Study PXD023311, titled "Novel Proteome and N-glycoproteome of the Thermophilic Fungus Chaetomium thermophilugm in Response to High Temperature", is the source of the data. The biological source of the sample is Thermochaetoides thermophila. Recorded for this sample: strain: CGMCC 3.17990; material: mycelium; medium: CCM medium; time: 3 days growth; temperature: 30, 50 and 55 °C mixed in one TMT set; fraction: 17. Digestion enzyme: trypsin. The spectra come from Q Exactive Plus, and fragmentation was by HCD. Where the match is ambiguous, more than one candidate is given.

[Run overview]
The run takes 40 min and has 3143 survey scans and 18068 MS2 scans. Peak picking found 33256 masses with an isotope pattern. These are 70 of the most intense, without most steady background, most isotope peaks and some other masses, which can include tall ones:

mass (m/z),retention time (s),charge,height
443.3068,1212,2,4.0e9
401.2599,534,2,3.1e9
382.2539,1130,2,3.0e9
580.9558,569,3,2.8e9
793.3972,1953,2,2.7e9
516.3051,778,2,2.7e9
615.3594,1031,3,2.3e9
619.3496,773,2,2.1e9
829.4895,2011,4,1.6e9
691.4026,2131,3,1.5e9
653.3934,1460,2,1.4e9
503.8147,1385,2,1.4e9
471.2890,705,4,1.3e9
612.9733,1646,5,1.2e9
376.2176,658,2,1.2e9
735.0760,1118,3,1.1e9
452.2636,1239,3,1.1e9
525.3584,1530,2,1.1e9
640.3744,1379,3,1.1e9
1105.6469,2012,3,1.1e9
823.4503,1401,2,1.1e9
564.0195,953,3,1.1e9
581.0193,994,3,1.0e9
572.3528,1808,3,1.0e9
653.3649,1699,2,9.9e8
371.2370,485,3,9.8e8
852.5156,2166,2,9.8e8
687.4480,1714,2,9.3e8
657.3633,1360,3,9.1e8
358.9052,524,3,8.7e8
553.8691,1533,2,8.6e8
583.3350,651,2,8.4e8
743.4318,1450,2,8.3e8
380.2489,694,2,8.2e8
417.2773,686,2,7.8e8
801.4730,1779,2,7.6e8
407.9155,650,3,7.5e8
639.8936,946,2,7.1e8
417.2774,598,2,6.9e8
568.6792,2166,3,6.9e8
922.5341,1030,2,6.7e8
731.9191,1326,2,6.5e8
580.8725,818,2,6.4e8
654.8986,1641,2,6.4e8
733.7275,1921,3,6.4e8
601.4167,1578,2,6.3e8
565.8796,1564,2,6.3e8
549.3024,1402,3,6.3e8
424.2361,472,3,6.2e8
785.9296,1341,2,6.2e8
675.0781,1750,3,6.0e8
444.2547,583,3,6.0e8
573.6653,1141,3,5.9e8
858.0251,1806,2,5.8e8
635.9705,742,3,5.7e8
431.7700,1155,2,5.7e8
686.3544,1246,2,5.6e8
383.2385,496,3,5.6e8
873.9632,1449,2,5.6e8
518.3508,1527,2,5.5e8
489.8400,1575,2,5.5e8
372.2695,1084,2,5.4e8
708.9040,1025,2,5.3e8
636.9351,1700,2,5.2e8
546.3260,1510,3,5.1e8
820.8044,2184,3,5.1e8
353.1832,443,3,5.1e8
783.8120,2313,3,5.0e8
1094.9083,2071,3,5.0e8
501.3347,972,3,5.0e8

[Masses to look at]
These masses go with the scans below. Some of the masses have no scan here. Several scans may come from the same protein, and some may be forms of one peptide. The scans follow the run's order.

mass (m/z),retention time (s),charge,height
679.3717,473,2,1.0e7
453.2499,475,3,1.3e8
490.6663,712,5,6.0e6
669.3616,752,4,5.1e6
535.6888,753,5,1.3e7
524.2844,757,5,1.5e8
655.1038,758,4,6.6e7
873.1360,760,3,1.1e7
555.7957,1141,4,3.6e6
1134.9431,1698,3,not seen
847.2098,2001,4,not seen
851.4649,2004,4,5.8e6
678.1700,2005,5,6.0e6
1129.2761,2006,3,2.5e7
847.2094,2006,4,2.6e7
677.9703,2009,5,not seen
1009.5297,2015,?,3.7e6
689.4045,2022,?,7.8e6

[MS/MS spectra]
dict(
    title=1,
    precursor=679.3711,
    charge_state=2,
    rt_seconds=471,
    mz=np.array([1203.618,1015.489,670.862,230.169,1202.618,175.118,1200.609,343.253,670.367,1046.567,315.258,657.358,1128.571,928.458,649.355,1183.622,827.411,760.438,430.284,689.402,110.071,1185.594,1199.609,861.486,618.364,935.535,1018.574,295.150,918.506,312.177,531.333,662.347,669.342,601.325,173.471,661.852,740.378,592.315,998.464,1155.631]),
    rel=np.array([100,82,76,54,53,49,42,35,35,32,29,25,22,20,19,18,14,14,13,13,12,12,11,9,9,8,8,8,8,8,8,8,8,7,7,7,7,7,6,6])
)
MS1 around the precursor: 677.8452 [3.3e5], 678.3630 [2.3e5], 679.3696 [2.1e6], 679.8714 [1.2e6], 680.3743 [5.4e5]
Proposed sequence: [+229.1629]-ISTSAATGQHR
Confidence: 99%
Other possibilities: none
Protein: Putative woronin body protein (CTHT_0014000, G0S1L2, Chaetomium thermophilum)
Annotated peaks:
110.071: imm. H
175.118: y1
230.169: whole tag
295.150: y2-17
312.177: y2
315.258: a1
343.253: b1
430.284: b2
531.333: b3
592.315: b10^2+
618.364: b4
669.342: y6
670.367: precursor-18^2+
670.862: precursor-17^2+
689.402: b5
740.378: y7
760.438: b6
827.411: y8
861.486: b7
918.506: b8
928.458: y9
998.464: y10-17
1015.489: y10
1018.574: a9
1046.567: b9
1155.631: a10
1183.622: b10

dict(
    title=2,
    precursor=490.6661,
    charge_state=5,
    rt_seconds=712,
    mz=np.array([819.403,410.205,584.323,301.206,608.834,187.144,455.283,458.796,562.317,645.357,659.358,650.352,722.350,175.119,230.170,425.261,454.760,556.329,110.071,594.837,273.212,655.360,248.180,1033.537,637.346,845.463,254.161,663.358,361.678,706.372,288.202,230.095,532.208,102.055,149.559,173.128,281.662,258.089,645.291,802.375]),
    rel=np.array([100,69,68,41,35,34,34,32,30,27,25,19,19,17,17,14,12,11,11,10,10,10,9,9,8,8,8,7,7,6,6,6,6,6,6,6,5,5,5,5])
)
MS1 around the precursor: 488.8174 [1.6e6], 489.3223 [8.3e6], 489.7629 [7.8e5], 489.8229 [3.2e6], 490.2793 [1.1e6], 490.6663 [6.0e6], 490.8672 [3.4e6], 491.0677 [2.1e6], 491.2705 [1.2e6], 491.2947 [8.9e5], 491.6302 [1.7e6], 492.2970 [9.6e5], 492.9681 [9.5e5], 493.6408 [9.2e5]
Proposed sequence: [+229.1629]-APGEAPRPPNTVTIPC[+57.0215]HHIR
Confidence: 99%
Other possibilities: none
Protein: Putative woronin body protein (CTHT_0014000, G0S1L2, Chaetomium thermophilum)
Annotated peaks:
102.055: imm. E
110.071: imm. H
175.119: y1
230.095: internal PC[+57.0215]-28
230.170: whole tag
254.161: internal PR
258.089: internal PC[+57.0215]
273.212: a1
281.662: y4^2+
288.202: y2
301.206: b1
361.678: y5^2+
410.205: y6^2+
425.261: y3
454.760: b7^2+
455.283: b3
532.208: internal PC[+57.0215]HH
556.329: a4
562.317: y4
584.323: b4
608.834: b10^2+
637.346: b5-18
645.291: internal PC[+57.0215]HHI
650.352: b11-18^2+
655.360: b5
659.358: b11^2+
663.358: internal PRPPNT
722.350: y5
802.375: y6-17
819.403: y6
1033.537: y8

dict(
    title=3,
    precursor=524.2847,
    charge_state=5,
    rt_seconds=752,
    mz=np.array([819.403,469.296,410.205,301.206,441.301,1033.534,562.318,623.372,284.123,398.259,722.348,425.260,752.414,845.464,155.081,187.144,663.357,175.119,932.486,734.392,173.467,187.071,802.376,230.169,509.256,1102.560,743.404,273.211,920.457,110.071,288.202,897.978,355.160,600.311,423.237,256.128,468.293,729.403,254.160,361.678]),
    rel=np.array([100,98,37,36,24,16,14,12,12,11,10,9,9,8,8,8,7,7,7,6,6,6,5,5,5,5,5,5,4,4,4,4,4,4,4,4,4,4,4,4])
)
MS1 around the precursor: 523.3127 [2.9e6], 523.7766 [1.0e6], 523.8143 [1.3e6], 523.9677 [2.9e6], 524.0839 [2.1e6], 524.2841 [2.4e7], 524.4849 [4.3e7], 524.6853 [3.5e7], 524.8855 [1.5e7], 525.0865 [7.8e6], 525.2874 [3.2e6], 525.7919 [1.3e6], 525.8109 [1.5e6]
Compared with scan 2, this peptide measures about 168.09 Da heavier. Shared peaks include scan 2's y2, y3, y4, y5, y5^2+, y6, y6^2+ and y8. Shifted by that mass, divided by the ion's charge: that scan's b3 to 623.372 (b5 here), b4 to 752.414 (b6 here), b11^2+ to 743.404 (b13^2+ here).
Proposed sequence: [+229.1629]-APAPGEAPRPPNTVTIPC[+57.0215]HHIR
Confidence: 99%
Other possibilities: none
Protein: Putative woronin body protein (CTHT_0014000, G0S1L2, Chaetomium thermophilum)
Annotated peaks:
110.071: imm. H
155.081: internal PG
175.119: y1
187.071: internal GE
230.169: whole tag
254.160: internal PR
273.211: a1
284.123: internal PGE
288.202: y2
301.206: b1
355.160: internal APGE
361.678: y5^2+
398.259: b2
410.205: y6^2+
425.260: y3
441.301: a3
469.296: b3
562.318: y4
623.372: b5
663.357: internal PRPPNT
722.348: y5
743.404: b13^2+
752.414: b6
802.376: y6-17
819.403: y6
897.978: y15^2+
932.486: y7
1033.534: y8

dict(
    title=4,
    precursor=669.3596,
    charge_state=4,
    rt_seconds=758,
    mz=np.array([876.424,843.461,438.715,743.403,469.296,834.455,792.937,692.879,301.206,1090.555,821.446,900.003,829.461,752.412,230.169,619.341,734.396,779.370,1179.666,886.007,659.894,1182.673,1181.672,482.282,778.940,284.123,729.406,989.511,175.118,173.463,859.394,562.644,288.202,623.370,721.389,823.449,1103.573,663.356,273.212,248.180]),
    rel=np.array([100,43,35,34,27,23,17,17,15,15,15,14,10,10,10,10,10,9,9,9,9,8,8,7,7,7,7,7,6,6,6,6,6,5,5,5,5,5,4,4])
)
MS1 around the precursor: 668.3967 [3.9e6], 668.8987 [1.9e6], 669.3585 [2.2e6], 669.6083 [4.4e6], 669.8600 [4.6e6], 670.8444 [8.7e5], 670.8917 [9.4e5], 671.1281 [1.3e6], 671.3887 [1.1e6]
Relative to scan 3, the neutral mass is about 57.02 Da heavier. Shared peaks include scan 3's b1, b3, b5, b6, b13^2+, y1 and y2. Moved by the same mass, divided by the ion's charge: that scan's y3 to 482.282, y4 to 619.341, y5 to 779.370, y6 to 876.424, y6^2+ to 438.715.
Proposed sequence: [+229.1629]-APAPGEAPRPPNTVTIPC[+57.0215]HH[+57.0215]IR
Confidence: 85%
Other possibilities: another sequence or form [15%]
Protein: Putative woronin body protein (CTHT_0014000, G0S1L2, Chaetomium thermophilum)
Annotated peaks:
175.118: y1
230.169: whole tag
273.212: a1
284.123: internal PGE
288.202: y2
301.206: b1
438.715: y6^2+
469.296: b3
482.282: y3
619.341: y4
623.370: b5
663.356: internal PRPPNT
692.879: b12^2+
734.396: b6-18
743.403: b13^2+
752.412: b6
779.370: y5
792.937: b14^2+
823.449: b7
834.455: b15-18^2+
843.461: b15^2+
859.394: y6-17
876.424: y6
900.003: b16^2+
989.511: y7
1090.555: y8
1103.573: y19^2+

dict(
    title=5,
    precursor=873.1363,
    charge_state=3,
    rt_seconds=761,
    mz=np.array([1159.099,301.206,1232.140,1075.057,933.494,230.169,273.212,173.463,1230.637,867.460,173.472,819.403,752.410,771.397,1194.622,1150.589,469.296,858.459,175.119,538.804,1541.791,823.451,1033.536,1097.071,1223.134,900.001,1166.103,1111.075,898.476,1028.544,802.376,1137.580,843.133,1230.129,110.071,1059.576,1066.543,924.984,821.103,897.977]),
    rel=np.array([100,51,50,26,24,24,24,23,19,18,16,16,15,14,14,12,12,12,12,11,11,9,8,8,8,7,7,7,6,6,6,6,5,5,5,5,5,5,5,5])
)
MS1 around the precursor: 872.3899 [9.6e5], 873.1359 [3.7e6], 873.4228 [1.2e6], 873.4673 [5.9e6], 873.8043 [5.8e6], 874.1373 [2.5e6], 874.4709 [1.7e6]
Same neutral mass as scan 3, at another charge and at about the same time. The peaks in common include that scan's b1, b3, b6, y1, y6, y8 and y15^2+.
Proposed sequence: [+229.1629]-APAPGEAPRPPNTVTIPC[+57.0215]HHIR
Confidence: 90%
Other possibilities: none
Protein: Putative woronin body protein (CTHT_0014000, G0S1L2, Chaetomium thermophilum)
Annotated peaks:
110.071: imm. H
175.119: y1
230.169: whole tag
273.212: a1
301.206: b1
469.296: b3
538.804: b9^2+
752.410: b6
771.397: y13^2+
802.376: y6-17
819.403: y6
823.451: b7
867.460: precursor-17^3+
897.977: y15^2+
898.476: y15^2+ M+1
900.001: b16^2+
924.984: y16-17^2+
933.494: y16^2+
1028.544: b18^2+
1033.536: y8
1059.576: b9-17
1066.543: y19-17^2+
1075.057: y19^2+
1097.071: b19^2+
1150.589: y21-17^2+
1159.099: y21^2+
1541.791: y13

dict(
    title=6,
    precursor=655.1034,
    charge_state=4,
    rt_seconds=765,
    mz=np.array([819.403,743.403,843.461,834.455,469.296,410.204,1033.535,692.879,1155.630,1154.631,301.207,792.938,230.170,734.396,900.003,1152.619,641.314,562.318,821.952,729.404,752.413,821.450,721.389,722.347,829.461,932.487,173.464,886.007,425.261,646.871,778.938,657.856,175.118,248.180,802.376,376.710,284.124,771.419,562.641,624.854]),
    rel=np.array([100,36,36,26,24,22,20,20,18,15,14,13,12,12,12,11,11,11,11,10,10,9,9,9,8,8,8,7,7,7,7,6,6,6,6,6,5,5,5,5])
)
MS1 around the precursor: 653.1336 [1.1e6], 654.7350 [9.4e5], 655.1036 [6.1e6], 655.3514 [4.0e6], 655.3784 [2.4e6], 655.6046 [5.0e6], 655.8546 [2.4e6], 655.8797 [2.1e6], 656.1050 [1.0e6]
Same neutral mass as scan 5, at another charge and at about the same time. The peaks in common include scan 5's b1, b3, b6, b16^2+, y1, y6 and y8.
Proposed sequence: [+229.1629]-APAPGEAPRPPNTVTIPC[+57.0215]HHIR
Confidence: 99%
Other possibilities: none
Protein: Putative woronin body protein (CTHT_0014000, G0S1L2, Chaetomium thermophilum)
Annotated peaks:
175.118: y1
230.170: whole tag
284.124: internal PGE
301.207: b1
410.204: y6^2+
425.261: y3
469.296: b3
562.318: y4
692.879: b12^2+
722.347: y5
734.396: b6-18
743.403: b13^2+
752.413: b6
792.938: b14^2+
802.376: y6-17
819.403: y6
834.455: b15-18^2+
843.461: b15^2+
900.003: b16^2+
932.487: y7
1033.535: y8

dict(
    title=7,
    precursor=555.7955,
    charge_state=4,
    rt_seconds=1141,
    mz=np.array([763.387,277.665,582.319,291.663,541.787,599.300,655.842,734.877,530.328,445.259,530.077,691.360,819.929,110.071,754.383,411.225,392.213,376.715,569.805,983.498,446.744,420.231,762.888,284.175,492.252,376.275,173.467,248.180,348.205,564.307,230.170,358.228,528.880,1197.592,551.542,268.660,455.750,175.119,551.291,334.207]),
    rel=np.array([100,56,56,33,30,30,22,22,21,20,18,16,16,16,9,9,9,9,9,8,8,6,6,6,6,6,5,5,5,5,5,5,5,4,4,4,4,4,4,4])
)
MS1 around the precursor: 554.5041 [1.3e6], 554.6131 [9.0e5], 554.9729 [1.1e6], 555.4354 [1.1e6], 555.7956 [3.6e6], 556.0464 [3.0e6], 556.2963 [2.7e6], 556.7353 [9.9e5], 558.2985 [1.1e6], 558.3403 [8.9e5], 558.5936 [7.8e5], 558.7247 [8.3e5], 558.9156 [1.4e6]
Proposed sequence: [+229.1629]-QSHIGSAIDVAESEYRAR selected as M+2
Confidence: 90%
Other possibilities: none
Protein: Putative woronin body protein (CTHT_0014000, G0S1L2, Chaetomium thermophilum)
Annotated peaks:
110.071: imm. H
175.119: y1
230.170: whole tag
291.663: b3^2+
348.205: b4^2+
358.228: b1
376.715: b5^2+
411.225: b6-18^2+
420.231: b6^2+
445.259: b2
446.744: b7-18^2+
455.750: b7^2+
564.307: b3-18
569.805: b9^2+
582.319: b3
754.383: b13-17^2+
762.888: b13^2+
763.387: y6-18

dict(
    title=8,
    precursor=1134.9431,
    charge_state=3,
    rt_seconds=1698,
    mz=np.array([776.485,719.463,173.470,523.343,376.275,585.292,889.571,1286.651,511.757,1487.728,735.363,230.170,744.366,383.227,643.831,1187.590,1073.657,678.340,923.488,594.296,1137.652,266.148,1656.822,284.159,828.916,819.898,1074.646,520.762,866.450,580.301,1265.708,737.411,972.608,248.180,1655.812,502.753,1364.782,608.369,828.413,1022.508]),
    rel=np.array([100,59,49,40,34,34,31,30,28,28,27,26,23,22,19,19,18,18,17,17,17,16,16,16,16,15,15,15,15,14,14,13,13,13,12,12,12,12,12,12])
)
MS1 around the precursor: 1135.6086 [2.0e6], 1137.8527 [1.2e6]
Proposed sequence: [+229.1629]-QLHEESSFVSNPAPSVVVQTM[+15.9949]LGPVFK[+229.1629] selected as M+1
Confidence: 99%
Other possibilities: none
Protein: Putative woronin body protein (CTHT_0014000, G0S1L2, Chaetomium thermophilum)
Annotated peaks:
230.170: whole tag
266.148: internal PAP
284.159: internal PSV
376.275: y1
383.227: internal PSVV
511.757: b7-18^2+
520.762: b7^2+
523.343: y2
585.292: b8-18^2+
594.296: b8^2+
608.369: b3
643.831: b9^2+
678.340: b10-18^2+
719.463: y4
735.363: b11-18^2+
737.411: b4
744.366: b11^2+
776.485: y5
819.898: b13-17^2+
828.413: b13^2+
828.916: b13^2+ M+1
866.450: b5
889.571: y6
972.608: y7-64
1022.508: b7-18
1073.657: y8-64
1137.652: y8
1187.590: b8
1265.708: y9
1286.651: b9
1364.782: y10
1487.728: b11
1655.812: b13
1656.822: b13 M+1

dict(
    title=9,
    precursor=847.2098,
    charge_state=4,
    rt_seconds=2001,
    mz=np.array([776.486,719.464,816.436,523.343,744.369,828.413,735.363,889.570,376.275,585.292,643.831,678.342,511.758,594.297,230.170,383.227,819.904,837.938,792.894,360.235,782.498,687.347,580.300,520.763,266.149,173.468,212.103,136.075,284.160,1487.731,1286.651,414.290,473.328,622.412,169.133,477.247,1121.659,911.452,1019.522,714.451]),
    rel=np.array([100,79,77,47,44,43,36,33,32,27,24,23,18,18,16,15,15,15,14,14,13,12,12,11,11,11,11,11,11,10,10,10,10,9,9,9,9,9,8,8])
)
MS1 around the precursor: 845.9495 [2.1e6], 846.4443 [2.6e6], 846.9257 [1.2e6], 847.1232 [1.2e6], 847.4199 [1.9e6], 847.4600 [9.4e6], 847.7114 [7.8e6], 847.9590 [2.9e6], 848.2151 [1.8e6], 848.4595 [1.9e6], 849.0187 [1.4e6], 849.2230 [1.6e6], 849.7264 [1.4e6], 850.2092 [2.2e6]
Proposed sequence: [+229.1629]-QLHEESSFVSNPAPSVVVQTMLGPVFK[+229.1629]
Confidence: 99%
Other possibilities: none
Protein: Putative woronin body protein (CTHT_0014000, G0S1L2, Chaetomium thermophilum)
Annotated peaks:
212.103: internal NP
230.170: whole tag
266.149: internal PAP
284.160: internal PSV
360.235: y4^2+
376.275: y1
383.227: internal PSVV
477.247: b6^2+
511.758: b7-18^2+
520.763: b7^2+
523.343: y2
585.292: b8-18^2+
594.297: b8^2+
622.412: y3
643.831: b9^2+
678.342: b10-18^2+
687.347: b10^2+
719.464: y4
735.363: b11-18^2+
744.369: b11^2+
776.486: y5
792.894: b12^2+
819.904: b13-17^2+
828.413: b13^2+
889.570: y6
911.452: b15-18^2+
1019.522: b17^2+
1121.659: y8
1286.651: b9
1487.731: b11

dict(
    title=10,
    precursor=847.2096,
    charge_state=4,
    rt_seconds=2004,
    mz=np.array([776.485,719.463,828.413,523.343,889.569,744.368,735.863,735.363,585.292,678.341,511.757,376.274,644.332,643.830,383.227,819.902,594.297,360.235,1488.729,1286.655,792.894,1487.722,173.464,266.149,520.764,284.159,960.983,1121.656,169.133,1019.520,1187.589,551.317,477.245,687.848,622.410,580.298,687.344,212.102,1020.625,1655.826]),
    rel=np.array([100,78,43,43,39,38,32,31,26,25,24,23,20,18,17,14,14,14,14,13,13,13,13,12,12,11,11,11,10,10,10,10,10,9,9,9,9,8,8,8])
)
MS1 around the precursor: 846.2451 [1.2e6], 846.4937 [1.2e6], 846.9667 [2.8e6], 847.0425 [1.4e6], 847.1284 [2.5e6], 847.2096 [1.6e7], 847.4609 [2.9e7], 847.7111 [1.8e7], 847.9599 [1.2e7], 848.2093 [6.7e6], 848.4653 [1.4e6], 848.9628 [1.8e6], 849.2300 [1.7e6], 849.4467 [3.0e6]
The same precursor as scan 9 and at about the same time. Shared peaks include that scan's y1, y2, y3, y4, y4^2+, y5, y6 and y8.
Proposed sequence: [+229.1629]-QLHEESSFVSNPAPSVVVQTMLGPVFK[+229.1629]
Confidence: 98%
Other possibilities: none
Protein: Putative woronin body protein (CTHT_0014000, G0S1L2, Chaetomium thermophilum)
Annotated peaks:
212.102: internal NP
266.149: internal PAP
284.159: internal PSV
360.235: y4^2+
376.274: y1
383.227: internal PSVV
477.245: b6^2+
511.757: b7-18^2+
520.764: b7^2+
523.343: y2
551.317: internal PAPSVV
585.292: b8-18^2+
594.297: b8^2+
622.410: y3
643.830: b9^2+
644.332: b9^2+ M+1
678.341: b10-18^2+
687.344: b10^2+
687.848: b10^2+ M+1
719.463: y4
735.363: b11-18^2+
735.863: b11-18^2+ M+1
744.368: b11^2+
776.485: y5
792.894: b12^2+
819.902: b13-17^2+
828.413: b13^2+
889.569: y6
960.983: b16-18^2+
1019.520: b17^2+
1121.656: y8
1187.589: b8
1286.655: b9
1487.722: b11
1488.729: b11 M+1
1655.826: b13

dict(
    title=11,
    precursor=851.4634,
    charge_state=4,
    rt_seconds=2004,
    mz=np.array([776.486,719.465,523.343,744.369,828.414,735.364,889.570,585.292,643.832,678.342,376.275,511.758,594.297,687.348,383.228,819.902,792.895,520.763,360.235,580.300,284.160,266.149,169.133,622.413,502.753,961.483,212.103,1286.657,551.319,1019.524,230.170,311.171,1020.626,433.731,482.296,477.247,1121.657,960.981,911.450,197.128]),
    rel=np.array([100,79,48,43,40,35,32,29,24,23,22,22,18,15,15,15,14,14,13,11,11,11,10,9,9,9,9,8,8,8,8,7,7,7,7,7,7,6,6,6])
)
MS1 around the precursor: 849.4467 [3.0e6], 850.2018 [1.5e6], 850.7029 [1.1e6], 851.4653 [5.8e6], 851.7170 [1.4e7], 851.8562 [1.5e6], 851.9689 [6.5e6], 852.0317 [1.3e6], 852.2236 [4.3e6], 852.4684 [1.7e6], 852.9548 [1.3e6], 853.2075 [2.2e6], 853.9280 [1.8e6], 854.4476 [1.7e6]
Proposed sequence: [+229.1629]-QLHEESSFVSNPAPSVVVQTM[+15.9949]LGPVFK[+229.1629] selected as M+1
Confidence: 98%
Other possibilities: none
Protein: Putative woronin body protein (CTHT_0014000, G0S1L2, Chaetomium thermophilum)
Annotated peaks:
169.133: internal PV-28
197.128: internal PV
212.103: internal NP
230.170: whole tag
266.149: internal PAP
284.160: internal PSV
360.235: y4^2+
376.275: y1
383.228: internal PSVV
433.731: b5^2+
477.247: b6^2+
482.296: internal PSVVV
511.758: b7-18^2+
520.763: b7^2+
523.343: y2
551.319: internal PAPSVV
585.292: b8-18^2+
594.297: b8^2+
622.413: y3
643.832: b9^2+
678.342: b10-18^2+
687.348: b10^2+
719.465: y4
735.364: b11-18^2+
744.369: b11^2+
776.486: y5
792.895: b12^2+
819.902: b13-17^2+
828.414: b13^2+
889.570: y6
911.450: b15-18^2+
960.981: b16-18^2+
961.483: b16-17^2+
1019.524: b17^2+
1286.657: b9

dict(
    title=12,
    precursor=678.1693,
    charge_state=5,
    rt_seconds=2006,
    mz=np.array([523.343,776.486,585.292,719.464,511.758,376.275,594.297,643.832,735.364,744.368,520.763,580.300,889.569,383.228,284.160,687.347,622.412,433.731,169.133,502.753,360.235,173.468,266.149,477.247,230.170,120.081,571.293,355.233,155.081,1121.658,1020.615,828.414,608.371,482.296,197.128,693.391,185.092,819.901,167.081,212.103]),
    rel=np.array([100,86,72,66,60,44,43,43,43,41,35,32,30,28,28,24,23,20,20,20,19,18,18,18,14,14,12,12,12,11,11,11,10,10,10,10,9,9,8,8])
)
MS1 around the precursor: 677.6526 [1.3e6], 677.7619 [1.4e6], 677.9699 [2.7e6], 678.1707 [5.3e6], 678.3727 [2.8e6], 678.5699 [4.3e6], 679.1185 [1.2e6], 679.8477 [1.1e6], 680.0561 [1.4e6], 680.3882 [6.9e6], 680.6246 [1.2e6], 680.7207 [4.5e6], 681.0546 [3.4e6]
Proposed sequence: [+229.1629]-QLHEESSFVSNPAPSVVVQTMLGPVFK[+229.1629] selected as M+1
Confidence: 98%
Other possibilities: none
Protein: Putative woronin body protein (CTHT_0014000, G0S1L2, Chaetomium thermophilum)
Annotated peaks:
120.081: imm. F
155.081: internal GP
167.081: internal PS-18
169.133: internal PV-28
185.092: internal PS
197.128: internal PV
212.103: internal NP
230.170: whole tag
266.149: internal PAP
284.160: internal PSV
360.235: y4^2+
376.275: y1
383.228: internal PSVV
433.731: b5^2+
477.247: b6^2+
482.296: internal PSVVV
511.758: b7-18^2+
520.763: b7^2+
523.343: y2
585.292: b8-18^2+
594.297: b8^2+
608.371: b3
622.412: y3
643.832: b9^2+
687.347: b10^2+
719.464: y4
735.364: b11-18^2+
744.368: b11^2+
776.486: y5
819.901: b13-17^2+
828.414: b13^2+
889.569: y6
1020.615: y7
1121.658: y8

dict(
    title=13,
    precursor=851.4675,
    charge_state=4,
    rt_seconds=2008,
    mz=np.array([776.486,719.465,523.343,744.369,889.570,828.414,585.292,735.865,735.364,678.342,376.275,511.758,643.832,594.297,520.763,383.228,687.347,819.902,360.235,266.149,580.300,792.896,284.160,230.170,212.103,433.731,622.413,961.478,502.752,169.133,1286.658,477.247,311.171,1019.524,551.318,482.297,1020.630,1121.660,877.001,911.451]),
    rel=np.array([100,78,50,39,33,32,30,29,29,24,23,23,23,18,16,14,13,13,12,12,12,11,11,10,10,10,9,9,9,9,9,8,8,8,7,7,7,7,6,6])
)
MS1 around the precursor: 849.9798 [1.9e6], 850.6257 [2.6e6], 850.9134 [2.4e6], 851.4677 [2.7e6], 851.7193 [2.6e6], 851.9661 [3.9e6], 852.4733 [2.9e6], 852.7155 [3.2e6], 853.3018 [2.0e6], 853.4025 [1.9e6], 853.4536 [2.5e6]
Proposed sequence: [+229.1629]-QLHEESSFVSNPAPSVVVQTM[+15.9949]LGPVFK[+229.1629] selected as M+1
Confidence: 90%
Other possibilities: none
Protein: Putative woronin body protein (CTHT_0014000, G0S1L2, Chaetomium thermophilum)
Annotated peaks:
212.103: internal NP
230.170: whole tag
266.149: internal PAP
284.160: internal PSV
360.235: y4^2+
376.275: y1
383.228: internal PSVV
433.731: b5^2+
477.247: b6^2+
482.297: internal PSVVV
511.758: b7-18^2+
520.763: b7^2+
523.343: y2
551.318: internal PAPSVV
585.292: b8-18^2+
594.297: b8^2+
622.413: y3
643.832: b9^2+
678.342: b10-18^2+
687.347: b10^2+
719.465: y4
735.364: b11-18^2+
735.865: b11-18^2+ M+1
744.369: b11^2+
776.486: y5
792.896: b12^2+
819.902: b13-17^2+
828.414: b13^2+
889.570: y6
911.451: b15-18^2+
961.478: b16-17^2+
1019.524: b17^2+
1286.658: b9

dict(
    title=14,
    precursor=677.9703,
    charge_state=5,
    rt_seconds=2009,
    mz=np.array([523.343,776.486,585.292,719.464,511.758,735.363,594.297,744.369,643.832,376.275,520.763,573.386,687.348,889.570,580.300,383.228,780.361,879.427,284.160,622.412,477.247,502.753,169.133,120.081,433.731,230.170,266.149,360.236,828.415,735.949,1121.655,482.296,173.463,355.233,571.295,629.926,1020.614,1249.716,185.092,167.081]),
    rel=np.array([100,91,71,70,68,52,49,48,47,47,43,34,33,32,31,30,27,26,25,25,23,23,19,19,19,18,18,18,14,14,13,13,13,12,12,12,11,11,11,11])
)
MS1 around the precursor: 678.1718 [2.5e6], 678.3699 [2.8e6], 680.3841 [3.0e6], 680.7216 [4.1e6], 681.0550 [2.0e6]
Same neutral mass as scan 9, at another charge and at about the same time. Shared peaks include scan 9's y1, y2, y3, y4, y4^2+, y5, y6 and y8.
Proposed sequence: [+229.1629]-QLHEESSFVSNPAPSVVVQTMLGPVFK[+229.1629]
Confidence: 98%
Other possibilities: none
Protein: Putative woronin body protein (CTHT_0014000, G0S1L2, Chaetomium thermophilum)
Annotated peaks:
120.081: imm. F
167.081: internal PS-18
185.092: internal PS
230.170: whole tag
266.149: internal PAP
284.160: internal PSV
360.236: y4^2+
376.275: y1
383.228: internal PSVV
433.731: b5^2+
477.247: b6^2+
482.296: internal PSVVV
511.758: b7-18^2+
520.763: b7^2+
523.343: y2
585.292: b8-18^2+
594.297: b8^2+
622.412: y3
643.832: b9^2+
687.348: b10^2+
719.464: y4
735.363: b11-18^2+
744.369: b11^2+
776.486: y5
828.415: b13^2+
889.570: y6
1020.614: y7
1121.655: y8
1249.716: y9

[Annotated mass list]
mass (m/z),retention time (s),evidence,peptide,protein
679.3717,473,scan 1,[+229.1629]-ISTSAATGQHR,Putative woronin body protein (G0S1L2)
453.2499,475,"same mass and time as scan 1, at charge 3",[+229.1629]-ISTSAATGQHR,Putative woronin body protein (G0S1L2)
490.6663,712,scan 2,[+229.1629]-APGEAPRPPNTVTIPC[+57.0215]HHIR,Putative woronin body protein (G0S1L2)
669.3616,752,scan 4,[+229.1629]-APAPGEAPRPPNTVTIPC[+57.0215]HH[+57.0215]IR,Putative woronin body protein (G0S1L2)
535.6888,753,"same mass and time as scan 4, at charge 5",[+229.1629]-APAPGEAPRPPNTVTIPC[+57.0215]HH[+57.0215]IR,Putative woronin body protein (G0S1L2)
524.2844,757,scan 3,[+229.1629]-APAPGEAPRPPNTVTIPC[+57.0215]HHIR,Putative woronin body protein (G0S1L2)
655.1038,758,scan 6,[+229.1629]-APAPGEAPRPPNTVTIPC[+57.0215]HHIR,Putative woronin body protein (G0S1L2)
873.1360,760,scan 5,[+229.1629]-APAPGEAPRPPNTVTIPC[+57.0215]HHIR,Putative woronin body protein (G0S1L2)
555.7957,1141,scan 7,[+229.1629]-QSHIGSAIDVAESEYRAR selected as M+2,Putative woronin body protein (G0S1L2)
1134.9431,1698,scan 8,[+229.1629]-QLHEESSFVSNPAPSVVVQTM[+15.9949]LGPVFK[+229.1629] selected as M+1,Putative woronin body protein (G0S1L2)
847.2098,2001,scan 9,[+229.1629]-QLHEESSFVSNPAPSVVVQTMLGPVFK[+229.1629],Putative woronin body protein (G0S1L2)
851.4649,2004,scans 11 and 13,[+229.1629]-QLHEESSFVSNPAPSVVVQTM[+15.9949]LGPVFK[+229.1629] selected as M+1,Putative woronin body protein (G0S1L2)
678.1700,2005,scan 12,[+229.1629]-QLHEESSFVSNPAPSVVVQTMLGPVFK[+229.1629] selected as M+1,Putative woronin body protein (G0S1L2)
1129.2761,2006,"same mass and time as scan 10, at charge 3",[+229.1629]-QLHEESSFVSNPAPSVVVQTMLGPVFK[+229.1629],Putative woronin body protein (G0S1L2)
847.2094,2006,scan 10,[+229.1629]-QLHEESSFVSNPAPSVVVQTMLGPVFK[+229.1629],Putative woronin body protein (G0S1L2)
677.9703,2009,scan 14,[+229.1629]-QLHEESSFVSNPAPSVVVQTMLGPVFK[+229.1629],Putative woronin body protein (G0S1L2)
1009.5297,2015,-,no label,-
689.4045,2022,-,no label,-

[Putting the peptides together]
- Scans 1, 2, 3, 4, 5, 6, 7, 8, 9, 10, 11, 12, 13 and 14: 5 peptides of Putative woronin body protein (CTHT_0014000, G0S1L2, Chaetomium thermophilum). These scans cover residues 195-212, 370-391, 408-418 and 428-454 of its 527 residues.